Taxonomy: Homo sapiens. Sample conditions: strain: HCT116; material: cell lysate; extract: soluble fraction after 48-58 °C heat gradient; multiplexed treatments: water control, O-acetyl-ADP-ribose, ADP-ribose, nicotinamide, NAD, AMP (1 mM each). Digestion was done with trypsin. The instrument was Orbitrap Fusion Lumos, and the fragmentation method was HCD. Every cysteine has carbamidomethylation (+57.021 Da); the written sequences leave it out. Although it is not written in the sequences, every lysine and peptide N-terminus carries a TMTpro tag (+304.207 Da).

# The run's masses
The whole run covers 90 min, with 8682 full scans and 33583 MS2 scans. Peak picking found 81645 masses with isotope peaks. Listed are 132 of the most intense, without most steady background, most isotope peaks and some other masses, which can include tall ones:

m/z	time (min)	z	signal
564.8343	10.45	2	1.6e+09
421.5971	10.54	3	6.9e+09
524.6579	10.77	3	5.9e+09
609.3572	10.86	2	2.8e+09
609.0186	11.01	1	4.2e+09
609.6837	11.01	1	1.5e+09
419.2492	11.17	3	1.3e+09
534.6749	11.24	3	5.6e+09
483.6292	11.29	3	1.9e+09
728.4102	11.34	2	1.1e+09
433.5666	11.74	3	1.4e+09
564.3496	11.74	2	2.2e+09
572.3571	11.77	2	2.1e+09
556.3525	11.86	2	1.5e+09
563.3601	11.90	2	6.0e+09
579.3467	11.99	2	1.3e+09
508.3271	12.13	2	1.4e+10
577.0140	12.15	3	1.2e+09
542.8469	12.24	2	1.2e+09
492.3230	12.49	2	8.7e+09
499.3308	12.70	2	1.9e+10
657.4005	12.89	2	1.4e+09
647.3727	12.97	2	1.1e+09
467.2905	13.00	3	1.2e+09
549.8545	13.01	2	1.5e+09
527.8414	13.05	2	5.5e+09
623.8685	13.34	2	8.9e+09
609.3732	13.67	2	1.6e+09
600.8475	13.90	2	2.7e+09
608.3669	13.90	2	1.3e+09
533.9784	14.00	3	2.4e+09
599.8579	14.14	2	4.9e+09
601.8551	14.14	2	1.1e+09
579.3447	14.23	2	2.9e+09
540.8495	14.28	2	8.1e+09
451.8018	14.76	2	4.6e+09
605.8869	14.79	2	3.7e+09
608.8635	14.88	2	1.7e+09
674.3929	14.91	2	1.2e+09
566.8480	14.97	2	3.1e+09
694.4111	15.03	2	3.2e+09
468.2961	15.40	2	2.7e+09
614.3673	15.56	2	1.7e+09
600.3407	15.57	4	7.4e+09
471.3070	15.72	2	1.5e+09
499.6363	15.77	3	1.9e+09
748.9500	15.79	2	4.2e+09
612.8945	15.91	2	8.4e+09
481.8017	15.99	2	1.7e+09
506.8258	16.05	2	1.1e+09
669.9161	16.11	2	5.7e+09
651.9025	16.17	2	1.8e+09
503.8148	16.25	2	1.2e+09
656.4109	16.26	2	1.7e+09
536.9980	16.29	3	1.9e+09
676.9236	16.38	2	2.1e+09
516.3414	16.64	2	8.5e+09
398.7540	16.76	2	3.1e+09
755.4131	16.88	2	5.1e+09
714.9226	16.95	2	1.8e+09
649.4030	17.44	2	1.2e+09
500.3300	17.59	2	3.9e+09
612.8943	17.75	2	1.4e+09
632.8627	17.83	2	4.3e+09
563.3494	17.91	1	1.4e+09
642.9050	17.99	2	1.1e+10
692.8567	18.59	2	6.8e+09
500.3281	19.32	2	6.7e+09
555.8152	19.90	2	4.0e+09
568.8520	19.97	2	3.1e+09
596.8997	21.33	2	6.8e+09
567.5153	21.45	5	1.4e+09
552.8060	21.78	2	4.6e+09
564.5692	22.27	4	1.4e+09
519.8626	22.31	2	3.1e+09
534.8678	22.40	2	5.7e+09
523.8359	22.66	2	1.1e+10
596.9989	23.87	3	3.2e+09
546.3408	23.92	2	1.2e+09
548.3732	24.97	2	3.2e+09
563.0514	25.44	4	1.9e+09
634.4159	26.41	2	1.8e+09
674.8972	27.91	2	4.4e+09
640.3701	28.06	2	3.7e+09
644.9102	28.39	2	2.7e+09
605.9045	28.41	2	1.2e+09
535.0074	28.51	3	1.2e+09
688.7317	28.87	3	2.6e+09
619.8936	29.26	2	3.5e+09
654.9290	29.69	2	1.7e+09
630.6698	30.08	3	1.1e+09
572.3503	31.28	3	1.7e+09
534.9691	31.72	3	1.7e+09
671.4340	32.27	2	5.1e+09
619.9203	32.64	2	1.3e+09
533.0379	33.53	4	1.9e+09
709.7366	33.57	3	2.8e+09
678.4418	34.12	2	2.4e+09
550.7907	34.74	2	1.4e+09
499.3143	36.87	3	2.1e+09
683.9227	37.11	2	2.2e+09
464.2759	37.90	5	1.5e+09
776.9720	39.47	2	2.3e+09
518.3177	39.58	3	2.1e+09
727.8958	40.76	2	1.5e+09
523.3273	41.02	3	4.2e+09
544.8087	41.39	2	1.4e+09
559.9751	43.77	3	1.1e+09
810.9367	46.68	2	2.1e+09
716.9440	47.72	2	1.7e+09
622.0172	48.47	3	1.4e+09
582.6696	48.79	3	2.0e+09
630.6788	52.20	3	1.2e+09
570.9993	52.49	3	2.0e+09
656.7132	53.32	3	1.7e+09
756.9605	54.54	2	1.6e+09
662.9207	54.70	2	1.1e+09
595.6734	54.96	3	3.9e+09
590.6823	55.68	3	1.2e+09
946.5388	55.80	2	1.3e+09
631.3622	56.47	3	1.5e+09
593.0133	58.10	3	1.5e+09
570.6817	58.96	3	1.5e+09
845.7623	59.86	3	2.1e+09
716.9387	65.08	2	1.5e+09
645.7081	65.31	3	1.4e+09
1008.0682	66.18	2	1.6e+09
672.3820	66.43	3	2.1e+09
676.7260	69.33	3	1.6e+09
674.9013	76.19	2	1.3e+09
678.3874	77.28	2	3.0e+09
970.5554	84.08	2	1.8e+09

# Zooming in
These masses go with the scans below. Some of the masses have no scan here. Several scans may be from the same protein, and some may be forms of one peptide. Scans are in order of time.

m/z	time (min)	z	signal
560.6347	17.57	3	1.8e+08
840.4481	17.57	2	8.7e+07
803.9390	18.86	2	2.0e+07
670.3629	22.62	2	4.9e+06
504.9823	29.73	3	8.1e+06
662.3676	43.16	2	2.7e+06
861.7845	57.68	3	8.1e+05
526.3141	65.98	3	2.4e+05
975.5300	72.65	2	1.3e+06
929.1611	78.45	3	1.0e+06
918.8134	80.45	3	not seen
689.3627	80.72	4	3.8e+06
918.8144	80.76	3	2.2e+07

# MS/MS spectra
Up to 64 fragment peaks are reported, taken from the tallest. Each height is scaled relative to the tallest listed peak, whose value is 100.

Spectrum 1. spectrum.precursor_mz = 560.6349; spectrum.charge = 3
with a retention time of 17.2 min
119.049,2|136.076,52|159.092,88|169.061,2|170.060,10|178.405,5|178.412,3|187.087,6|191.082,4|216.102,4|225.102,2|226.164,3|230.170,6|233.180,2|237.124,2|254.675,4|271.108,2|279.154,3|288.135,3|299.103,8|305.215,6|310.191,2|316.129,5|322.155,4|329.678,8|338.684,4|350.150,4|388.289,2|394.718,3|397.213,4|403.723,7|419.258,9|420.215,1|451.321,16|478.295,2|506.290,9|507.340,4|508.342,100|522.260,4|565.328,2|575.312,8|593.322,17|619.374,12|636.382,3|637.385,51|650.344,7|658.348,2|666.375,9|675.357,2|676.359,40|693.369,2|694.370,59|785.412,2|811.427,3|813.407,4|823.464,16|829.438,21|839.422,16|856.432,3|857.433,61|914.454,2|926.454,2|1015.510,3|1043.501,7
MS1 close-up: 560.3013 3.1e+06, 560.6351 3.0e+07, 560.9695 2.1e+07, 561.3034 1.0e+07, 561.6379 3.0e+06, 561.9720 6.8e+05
Ions assigned:
* 451.321 = y1 +K
* 226.164 = y1^2
* 508.342 = y2 +G
* 254.675 = y2^2
* 637.385 = y3 +E
* 823.464 = y4 +W
* 419.258 = b1 +N
* 506.290 = b2 +S
* 593.322 = b3 +S
* 694.370 = b4 +T
* 857.433 = b5 +Y
* 619.374 = y3-H2O
* 310.191 = y3-H2O^2
* 403.723 = y4-NH3^2
* 575.312 = b3-H2O
* 676.359 = b4-H2O
* 839.422 = b5-H2O
* 478.295 = a2
* 565.328 = a3
* 666.375 = a4
* 829.438 = a5
* 288.135 = internal WE-CO
* 316.129 = internal WE
* 322.155 = internal YW-CO
* 350.150 = internal YW
* 136.076 = imm(Y)
* 159.092 = imm(W)
* 305.215 = tag ion
Top candidate: NSSTYWEGK (confidence 99%)
Protein: Threonine--tRNA ligase 1, cytoplasmic (TARS1, P26639)

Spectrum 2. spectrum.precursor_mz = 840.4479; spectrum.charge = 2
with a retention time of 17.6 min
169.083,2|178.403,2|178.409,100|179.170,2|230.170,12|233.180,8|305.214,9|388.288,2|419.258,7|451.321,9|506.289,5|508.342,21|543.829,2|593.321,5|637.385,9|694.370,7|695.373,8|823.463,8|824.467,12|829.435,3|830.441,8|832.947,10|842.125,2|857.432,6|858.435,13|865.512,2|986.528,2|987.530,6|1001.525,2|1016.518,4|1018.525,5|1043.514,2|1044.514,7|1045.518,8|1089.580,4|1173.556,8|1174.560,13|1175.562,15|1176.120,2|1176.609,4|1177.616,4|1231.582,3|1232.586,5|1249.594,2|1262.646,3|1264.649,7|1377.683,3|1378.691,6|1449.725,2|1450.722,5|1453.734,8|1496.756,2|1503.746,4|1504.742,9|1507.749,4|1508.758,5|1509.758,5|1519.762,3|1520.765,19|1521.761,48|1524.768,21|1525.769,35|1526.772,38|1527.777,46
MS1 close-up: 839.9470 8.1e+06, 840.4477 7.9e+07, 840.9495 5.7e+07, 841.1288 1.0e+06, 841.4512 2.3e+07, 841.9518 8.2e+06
The same neutral mass as scan 1, at another charge and at about the same time. The peaks in common include that scan's b2, b3, b4, b5, y1, y2, y3 and y4.
Ions assigned:
* 451.321 = y1 +K
* 508.342 = y2 +G
* 637.385 = y3 +E
* 823.463 = y4 +W
* 986.528 = y5 +Y
* 419.258 = b1 +N
* 506.289 = b2 +S
* 593.321 = b3 +S
* 694.370 = b4 +T
* 857.432 = b5 +Y
* 1043.514 = b6 +W
* 829.435 = a5
* 305.214 = tag ion
Top candidate: NSSTYWEGK (confidence 90%)
Protein: Threonine--tRNA ligase 1, cytoplasmic (TARS1, P26639)

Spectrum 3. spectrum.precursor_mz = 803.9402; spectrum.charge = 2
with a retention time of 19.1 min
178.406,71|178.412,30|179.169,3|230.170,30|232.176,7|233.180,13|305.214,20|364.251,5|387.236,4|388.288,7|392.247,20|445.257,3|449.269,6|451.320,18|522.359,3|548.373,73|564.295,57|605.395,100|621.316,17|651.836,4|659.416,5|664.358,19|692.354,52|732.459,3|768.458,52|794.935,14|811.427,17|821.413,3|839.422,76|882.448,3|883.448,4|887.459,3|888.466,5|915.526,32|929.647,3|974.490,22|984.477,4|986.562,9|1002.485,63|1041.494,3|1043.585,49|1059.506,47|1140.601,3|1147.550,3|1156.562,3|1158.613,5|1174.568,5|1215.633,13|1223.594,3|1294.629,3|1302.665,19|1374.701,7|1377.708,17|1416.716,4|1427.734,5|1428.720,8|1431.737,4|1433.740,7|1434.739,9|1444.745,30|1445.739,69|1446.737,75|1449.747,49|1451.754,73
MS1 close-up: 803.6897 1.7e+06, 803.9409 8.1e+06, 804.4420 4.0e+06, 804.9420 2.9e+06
Ions assigned:
* 451.320 = y1 +K
* 548.373 = y2 +P
* 605.395 = y3 +G
* 768.458 = y4 +Y
* 915.526 = y5 +F
* 986.562 = y6 +A
* 1043.585 = y7 +G
* 1158.613 = y8 +D
* 1215.633 = y9 +G
* 392.247 = b1 +S
* 449.269 = b2 +G
* 564.295 = b3 +D
* 621.316 = b4 +G
* 692.354 = b5 +A
* 839.422 = b6 +F
* 1002.485 = b7 +Y
* 1059.506 = b8 +G
* 1156.562 = b9 +P
* 1140.601 = y8-H2O
* 821.413 = b6-H2O
* 984.477 = b7-H2O
* 1041.494 = b8-H2O
* 364.251 = a1
* 664.358 = a5
* 811.427 = a6
* 974.490 = a7
* 794.935 = parent-H2O^2
* 305.214 = tag ion
Top candidate: SGDGAFYGPK (confidence 99%)
Protein: Threonine--tRNA ligase 1, cytoplasmic (TARS1, P26639) (or a close relative)

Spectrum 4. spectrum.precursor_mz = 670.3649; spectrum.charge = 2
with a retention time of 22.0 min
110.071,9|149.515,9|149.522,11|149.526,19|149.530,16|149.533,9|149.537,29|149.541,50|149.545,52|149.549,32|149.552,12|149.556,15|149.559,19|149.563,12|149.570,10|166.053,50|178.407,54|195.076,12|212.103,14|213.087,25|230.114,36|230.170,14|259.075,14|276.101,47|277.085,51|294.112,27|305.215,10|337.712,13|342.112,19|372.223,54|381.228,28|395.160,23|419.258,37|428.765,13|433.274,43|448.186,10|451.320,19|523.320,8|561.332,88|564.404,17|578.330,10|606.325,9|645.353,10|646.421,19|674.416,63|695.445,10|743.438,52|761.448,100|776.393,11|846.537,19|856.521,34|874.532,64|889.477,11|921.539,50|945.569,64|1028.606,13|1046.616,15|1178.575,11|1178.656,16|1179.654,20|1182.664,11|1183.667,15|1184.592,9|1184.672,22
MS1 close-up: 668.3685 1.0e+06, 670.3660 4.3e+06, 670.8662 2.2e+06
Ions assigned:
* 166.053 = y1 +M[+15.9949]
* 294.112 = y2 +Q
* 395.160 = y3 +T
* 433.274 = b1 +Q
* 561.332 = b2 +Q
* 674.416 = b3 +I
* 761.448 = b4 +S
* 874.532 = b5 +L
* 945.569 = b6 +A
* 1046.616 = b7 +T
* 230.114 = y2-CH4SO
* 276.101 = y2-H2O
* 277.085 = y2-NH3
* 448.186 = y4-H2O
* 743.438 = b4-H2O
* 856.521 = b5-H2O
* 1028.606 = b7-H2O
* 646.421 = a3
* 846.537 = a5
* 305.215 = tag ion
Top candidate: QQISLATQM[+15.9949] (confidence 99%)
Protein: T-complex protein 1 subunit epsilon (CCT5, P48643)

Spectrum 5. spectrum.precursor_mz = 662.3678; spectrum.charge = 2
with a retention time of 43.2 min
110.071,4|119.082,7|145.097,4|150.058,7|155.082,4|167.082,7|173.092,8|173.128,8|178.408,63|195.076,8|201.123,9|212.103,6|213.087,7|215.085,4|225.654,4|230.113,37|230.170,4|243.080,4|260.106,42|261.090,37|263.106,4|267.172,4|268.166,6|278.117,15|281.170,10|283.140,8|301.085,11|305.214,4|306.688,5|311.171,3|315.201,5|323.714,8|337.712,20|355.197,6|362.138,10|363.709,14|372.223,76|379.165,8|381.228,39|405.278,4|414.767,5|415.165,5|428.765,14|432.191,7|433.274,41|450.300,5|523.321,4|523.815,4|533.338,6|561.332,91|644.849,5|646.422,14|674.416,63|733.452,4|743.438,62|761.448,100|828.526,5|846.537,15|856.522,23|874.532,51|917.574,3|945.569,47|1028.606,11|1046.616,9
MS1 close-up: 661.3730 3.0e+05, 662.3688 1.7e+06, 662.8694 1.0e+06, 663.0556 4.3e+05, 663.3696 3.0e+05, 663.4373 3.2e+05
Relative to scan 4, this peptide measures about 15.99 Da lighter. Recurring here: scan 4's b1, b2, b3, b4, b5, b6 and b7. Moved by the same mass: that scan's y1 to 150.058, y2 to 278.117, y3 to 379.165.
Ions assigned:
* 150.058 = y1 +M
* 278.117 = y2 +Q
* 379.165 = y3 +T
* 433.274 = b1 +Q
* 561.332 = b2 +Q
* 674.416 = b3 +I
* 761.448 = b4 +S
* 874.532 = b5 +L
* 945.569 = b6 +A
* 1046.616 = b7 +T
* 260.106 = y2-H2O
* 261.090 = y2-NH3
* 362.138 = y3-NH3
* 432.191 = y4-H2O
* 743.438 = b4-H2O
* 856.522 = b5-H2O
* 1028.606 = b7-H2O
* 405.278 = a1
* 533.338 = a2
* 646.422 = a3
* 733.452 = a4
* 846.537 = a5
* 917.574 = a6
* 145.097 = internal AT-CO
* 155.082 = internal AT-H2O
* 173.092 = internal AT
* 173.128 = internal IS-CO
* 201.123 = internal IS
* 212.103 = internal TQ-H2O
* 230.113 = internal TQ
* 305.214 = tag ion
Top candidate: QQISLATQM (confidence 99%)
Protein: T-complex protein 1 subunit epsilon (CCT5, P48643)

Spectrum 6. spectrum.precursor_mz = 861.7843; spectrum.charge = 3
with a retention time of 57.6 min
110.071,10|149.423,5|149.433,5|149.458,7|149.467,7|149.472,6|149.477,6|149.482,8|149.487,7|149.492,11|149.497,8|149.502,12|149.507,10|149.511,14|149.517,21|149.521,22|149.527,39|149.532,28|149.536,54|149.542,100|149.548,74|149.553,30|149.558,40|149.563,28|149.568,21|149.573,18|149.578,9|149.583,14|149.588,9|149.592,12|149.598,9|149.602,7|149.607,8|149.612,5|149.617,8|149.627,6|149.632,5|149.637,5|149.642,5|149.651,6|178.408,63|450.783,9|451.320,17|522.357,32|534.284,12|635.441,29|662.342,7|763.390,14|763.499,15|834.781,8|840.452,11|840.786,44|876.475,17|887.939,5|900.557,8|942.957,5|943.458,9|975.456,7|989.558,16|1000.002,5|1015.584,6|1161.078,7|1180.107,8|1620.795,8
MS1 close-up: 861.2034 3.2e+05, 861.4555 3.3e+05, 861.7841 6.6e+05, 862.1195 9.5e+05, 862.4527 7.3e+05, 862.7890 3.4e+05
Ions assigned:
* 451.320 = y1 +K
* 522.357 = y2 +A
* 635.441 = y3 +I
* 763.499 = y4 +Q
* 900.557 = y5 +H
* 450.783 = y5^2
* 1015.584 = y6 +D
* 534.284 = b2 +ND
* 662.342 = b4 +GA
* 763.390 = b5 +T
* 876.475 = b6 +I
* 989.558 = b7 +L
* 840.452 = parent-CH4SO^3
* 110.071 = imm(H)
Top candidate: NDGATILSMM[+15.9949]DVDHQIAK (confidence 55%) or NDGATILSM[+15.9949]MDVDHQIAK (confidence 45%)
The peaks do not settle the modification site.
Protein: T-complex protein 1 subunit epsilon (CCT5, P48643)

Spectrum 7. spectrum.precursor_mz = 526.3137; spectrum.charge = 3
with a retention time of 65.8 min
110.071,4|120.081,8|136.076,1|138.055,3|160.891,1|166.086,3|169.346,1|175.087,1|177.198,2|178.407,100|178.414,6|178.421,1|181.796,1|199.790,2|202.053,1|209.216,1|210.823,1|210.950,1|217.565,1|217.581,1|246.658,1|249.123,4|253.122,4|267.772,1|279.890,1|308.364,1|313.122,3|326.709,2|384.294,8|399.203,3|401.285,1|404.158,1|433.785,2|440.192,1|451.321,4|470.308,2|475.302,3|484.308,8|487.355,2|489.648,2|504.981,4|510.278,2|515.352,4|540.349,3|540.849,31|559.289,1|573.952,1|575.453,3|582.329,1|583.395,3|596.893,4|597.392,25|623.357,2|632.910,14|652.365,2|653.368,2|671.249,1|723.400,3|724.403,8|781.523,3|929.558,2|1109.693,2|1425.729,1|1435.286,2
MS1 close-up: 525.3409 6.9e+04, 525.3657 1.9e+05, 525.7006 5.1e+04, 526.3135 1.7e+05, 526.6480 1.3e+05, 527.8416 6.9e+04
Ions assigned:
* 166.086 = y1 +F
* 313.122 = y2 +M[+15.9949]
* 433.785 = b2^2 +KE
* 484.308 = b3^2 +T
* 540.849 = b4^2 +L
* 597.392 = b5^2 +L
* 632.910 = b6^2 +A
* 249.123 = y2-CH4SO
* 475.302 = b3-H2O^2
* 504.981 = parent-CH4SO^3
* 120.081 = imm(F)
Top candidate: KETLLAM[+15.9949]F (confidence 99%)
Protein: Threonine--tRNA ligase 1, cytoplasmic (TARS1, P26639)

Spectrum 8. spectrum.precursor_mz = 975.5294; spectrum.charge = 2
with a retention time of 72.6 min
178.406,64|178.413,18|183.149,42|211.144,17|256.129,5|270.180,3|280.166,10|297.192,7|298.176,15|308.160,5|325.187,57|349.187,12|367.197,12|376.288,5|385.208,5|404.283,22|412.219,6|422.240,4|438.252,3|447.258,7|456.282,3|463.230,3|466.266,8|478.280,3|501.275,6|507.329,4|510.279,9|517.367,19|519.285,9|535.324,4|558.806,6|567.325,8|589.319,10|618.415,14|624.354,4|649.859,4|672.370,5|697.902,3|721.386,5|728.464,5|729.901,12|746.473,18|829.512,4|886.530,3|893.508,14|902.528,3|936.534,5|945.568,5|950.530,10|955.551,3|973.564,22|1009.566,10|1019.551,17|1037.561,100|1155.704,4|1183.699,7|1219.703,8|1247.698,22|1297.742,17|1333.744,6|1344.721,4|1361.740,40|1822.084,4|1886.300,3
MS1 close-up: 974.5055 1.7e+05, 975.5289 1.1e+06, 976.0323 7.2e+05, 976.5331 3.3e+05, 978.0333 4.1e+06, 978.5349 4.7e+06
Ions assigned:
* 589.319 = y6
* 404.283 = b1 +V
* 517.367 = b2 +L
* 618.415 = b3 +T
* 746.473 = b4 +Q
* 893.508 = b5 +M[+15.9949]
* 950.530 = b6 +G
* 1037.561 = b7 +S
* 1247.698 = b9 +PL
* 1361.740 = b10 +N
* 728.464 = b4-H2O
* 829.512 = b5-CH4SO
* 886.530 = b6-CH4SO
* 973.564 = b7-CH4SO
* 1019.551 = b7-H2O
* 1183.699 = b9-CH4SO
* 1297.742 = b10-CH4SO
* 1344.721 = b10-NH3
* 376.288 = a1
* 1009.566 = a7
* 1219.703 = a9
* 1333.744 = a10
* 280.166 = internal SPL-H2O
* 298.176 = internal SPL
* 325.187 = internal PLN
* 385.208 = internal PISS
* 412.219 = internal SPLN
* 422.240 = internal PLNP
* 535.324 = internal PLNPI
Top candidate: VLTQM[+15.9949]GSPLNPISSVS (confidence 99%)
Protein: Mothers against decapentaplegic homolog 5 (SMAD5, Q99717)

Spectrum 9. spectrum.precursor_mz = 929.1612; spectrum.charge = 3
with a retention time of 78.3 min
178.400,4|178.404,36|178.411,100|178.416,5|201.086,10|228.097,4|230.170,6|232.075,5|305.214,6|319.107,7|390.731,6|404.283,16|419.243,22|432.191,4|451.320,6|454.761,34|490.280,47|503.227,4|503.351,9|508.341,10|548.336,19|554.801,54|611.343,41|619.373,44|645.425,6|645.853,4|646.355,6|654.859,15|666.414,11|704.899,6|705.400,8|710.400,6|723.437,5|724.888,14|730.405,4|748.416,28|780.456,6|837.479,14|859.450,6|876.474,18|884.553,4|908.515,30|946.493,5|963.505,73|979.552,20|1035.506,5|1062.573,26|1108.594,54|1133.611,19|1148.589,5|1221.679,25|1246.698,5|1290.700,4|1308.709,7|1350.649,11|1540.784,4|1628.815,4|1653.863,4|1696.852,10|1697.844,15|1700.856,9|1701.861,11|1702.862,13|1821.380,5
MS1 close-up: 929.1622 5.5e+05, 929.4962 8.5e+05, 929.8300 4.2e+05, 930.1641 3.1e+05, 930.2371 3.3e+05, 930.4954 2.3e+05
Ions assigned:
* 451.320 = y1 +K
* 548.336 = y2 +D[-18.0106]
* 619.373 = y3 +A
* 748.416 = y4 +E
* 876.474 = y5 +Q
* 963.505 = y6 +S
* 1062.573 = y7 +V
* 1133.611 = y8 +A
* 1246.698 = y9 +L
* 404.283 = b1 +V
* 503.351 = b2 +V
* 666.414 = b3 +Y
* 723.437 = b4 +G
* 780.456 = b5 +G
* 837.479 = b6 +G
* 908.515 = b7 +A
* 979.552 = b8 +A
* 1108.594 = b9 +E
* 1221.679 = b10 +I
* 1308.709 = b11 +S
* 730.405 = y4-H2O
* 859.450 = y5-NH3
* 1290.700 = b11-H2O
* 201.086 = internal AE
* 232.075 = internal CA
* 319.107 = internal SCA
* 432.191 = internal ISCA
* 305.214 = tag ion
Top candidate: VVYGGGAAEISCALAVSQEAD[-18.0106]K (confidence 90%)
Protein: T-complex protein 1 subunit epsilon (CCT5, P48643)

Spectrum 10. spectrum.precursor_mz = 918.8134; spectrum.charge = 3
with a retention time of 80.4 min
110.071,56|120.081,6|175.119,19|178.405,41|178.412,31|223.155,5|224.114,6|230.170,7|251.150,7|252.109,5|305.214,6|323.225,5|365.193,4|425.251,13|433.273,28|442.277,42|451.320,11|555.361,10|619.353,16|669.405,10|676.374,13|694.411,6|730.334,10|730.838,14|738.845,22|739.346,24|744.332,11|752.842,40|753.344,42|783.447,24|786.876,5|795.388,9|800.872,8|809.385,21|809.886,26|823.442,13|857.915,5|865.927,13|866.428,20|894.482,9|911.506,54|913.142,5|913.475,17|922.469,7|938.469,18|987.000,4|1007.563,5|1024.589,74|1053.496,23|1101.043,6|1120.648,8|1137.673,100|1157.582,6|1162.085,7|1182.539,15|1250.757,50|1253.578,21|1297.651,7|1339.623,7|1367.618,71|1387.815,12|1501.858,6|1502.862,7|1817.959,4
Ions assigned:
* 175.119 = y1 +R
* 442.277 = y4 +PAV
* 555.361 = y5 +L
* 669.405 = y6 +N
* 783.447 = y7 +N
* 911.506 = y8 +Q
* 1024.589 = y9 +L
* 1137.673 = y10 +L
* 1250.757 = y11 +L
* 1387.815 = y12 +H
* 694.411 = y12^2
* 1501.858 = y13 +N
* 433.273 = b1 +Q
* 619.353 = b2 +W
* 676.374 = b3 +G
* 823.442 = b4 +F
* 938.469 = b5 +D
* 1053.496 = b6 +D
* 1182.539 = b7 +E
* 1253.578 = b8 +A
* 1367.618 = b9 +N
* 752.842 = b10^2 +H
* 809.385 = b11^2 +L
* 865.927 = b12^2 +L
* 922.469 = b13^2 +L
* 425.251 = y4-NH3
* 894.482 = y8-NH3
* 1007.563 = y9-NH3
* 1120.648 = y10-NH3
* 744.332 = b10-NH3^2
* 800.872 = b11-NH3^2
* 1339.623 = a9
* 913.142 = parent-NH3^3
* 223.155 = internal HL-CO
* 224.114 = internal NH-CO
* 251.150 = internal HL
* 252.109 = internal NH
* 365.193 = internal NHL
* 110.071 = imm(H)
* 120.081 = imm(F)
* 305.214 = tag ion
* 753.344 = b10^2 13C
* 809.886 = b11^2 13C
* 866.428 = b12^2 13C
* 913.475 = parent-NH3^3 13C
* 1502.862 = y13 13C
Top candidate: QWGFDDEANHLLLQNNLPAVR (confidence 99%)
Protein: T-complex protein 1 subunit epsilon (CCT5, P48643)

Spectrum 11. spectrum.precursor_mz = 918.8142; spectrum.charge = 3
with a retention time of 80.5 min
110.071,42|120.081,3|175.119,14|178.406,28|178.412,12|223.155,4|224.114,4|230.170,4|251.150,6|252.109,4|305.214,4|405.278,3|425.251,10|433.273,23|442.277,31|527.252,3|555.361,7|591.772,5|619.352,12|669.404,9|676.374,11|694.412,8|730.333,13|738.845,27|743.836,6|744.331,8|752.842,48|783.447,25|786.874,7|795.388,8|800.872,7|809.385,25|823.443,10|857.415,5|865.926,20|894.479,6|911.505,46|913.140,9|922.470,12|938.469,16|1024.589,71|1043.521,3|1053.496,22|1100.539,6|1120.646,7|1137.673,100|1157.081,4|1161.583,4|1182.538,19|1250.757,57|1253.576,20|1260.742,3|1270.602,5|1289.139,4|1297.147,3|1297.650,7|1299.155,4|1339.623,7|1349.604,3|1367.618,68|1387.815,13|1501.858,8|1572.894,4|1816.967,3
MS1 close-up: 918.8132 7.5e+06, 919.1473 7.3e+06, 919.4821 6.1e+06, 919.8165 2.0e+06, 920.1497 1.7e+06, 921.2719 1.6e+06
The same precursor as scan 10 and at about the same time. The peaks in common include that scan's y7, y8, y9, y10, y11, y12, y12^2 and y13.
Ions assigned:
* 175.119 = y1 +R
* 442.277 = y4 +PAV
* 555.361 = y5 +L
* 669.404 = y6 +N
* 783.447 = y7 +N
* 911.505 = y8 +Q
* 1024.589 = y9 +L
* 1137.673 = y10 +L
* 1250.757 = y11 +L
* 1387.815 = y12 +H
* 694.412 = y12^2
* 1501.858 = y13 +N
* 1572.894 = y14 +A
* 1816.967 = y16 +DE
* 1161.583 = y20^2
* 433.273 = b1 +Q
* 619.352 = b2 +W
* 676.374 = b3 +G
* 823.443 = b4 +F
* 938.469 = b5 +D
* 1053.496 = b6 +D
* 1182.538 = b7 +E
* 1253.576 = b8 +A
* 1367.618 = b9 +N
* 752.842 = b10^2 +H
* 809.385 = b11^2 +L
* 865.926 = b12^2 +L
* 922.470 = b13^2 +L
* 1043.521 = b15^2 +QN
* 1100.539 = b16^2 +N
* 1157.081 = b17^2 +L
* 425.251 = y4-NH3
* 894.479 = y8-NH3
* 1120.646 = y10-NH3
* 1349.604 = b9-H2O
* 743.836 = b10-H2O^2
* 744.331 = b10-NH3^2
* 800.872 = b11-NH3^2
* 857.415 = b12-NH3^2
* 405.278 = a1
* 1339.623 = a9
* 913.140 = parent-NH3^3
* 223.155 = internal HL-CO
* 224.114 = internal NH-CO
* 251.150 = internal HL
* 252.109 = internal NH
* 110.071 = imm(H)
* 120.081 = imm(F)
* 305.214 = tag ion
Top candidate: QWGFDDEANHLLLQNNLPAVR (confidence 99%)
Protein: T-complex protein 1 subunit epsilon (CCT5, P48643)

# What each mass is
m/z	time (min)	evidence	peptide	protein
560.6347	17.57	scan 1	NSSTYWEGK	TARS1
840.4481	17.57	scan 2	NSSTYWEGK	TARS1
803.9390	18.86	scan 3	SGDGAFYGPK	TARS1 (or a close relative)
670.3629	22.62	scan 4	QQISLATQM[+15.9949]	CCT5
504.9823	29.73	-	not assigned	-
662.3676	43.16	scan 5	QQISLATQM	CCT5
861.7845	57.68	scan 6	NDGATILSMM[+15.9949]DVDHQIAK (site uncertain)	CCT5
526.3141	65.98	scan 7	KETLLAM[+15.9949]F	TARS1
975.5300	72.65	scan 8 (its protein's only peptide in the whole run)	VLTQM[+15.9949]GSPLNPISSVS	SMAD5 (rests on one peptide)
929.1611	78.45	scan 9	VVYGGGAAEISCALAVSQEAD[-18.0106]K	CCT5
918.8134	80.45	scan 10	QWGFDDEANHLLLQNNLPAVR	CCT5
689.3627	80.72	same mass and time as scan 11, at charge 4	QWGFDDEANHLLLQNNLPAVR	CCT5
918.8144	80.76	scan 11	QWGFDDEANHLLLQNNLPAVR	CCT5

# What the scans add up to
- Scans 1, 2, 3 and 7: 3 peptides of Threonine--tRNA ligase 1, cytoplasmic (TARS1, P26639). These scans cover residues 223-230, 280-288 and 534-543 of its 723 residues. 1 of the peptides could also come from a close relative.
- Scans 4, 5, 6, 9, 10 and 11: 4 peptides of T-complex protein 1 subunit epsilon (CCT5, P48643). These scans cover residues 72-89, 303-323, 418-439 and 515-523 of its 541 residues.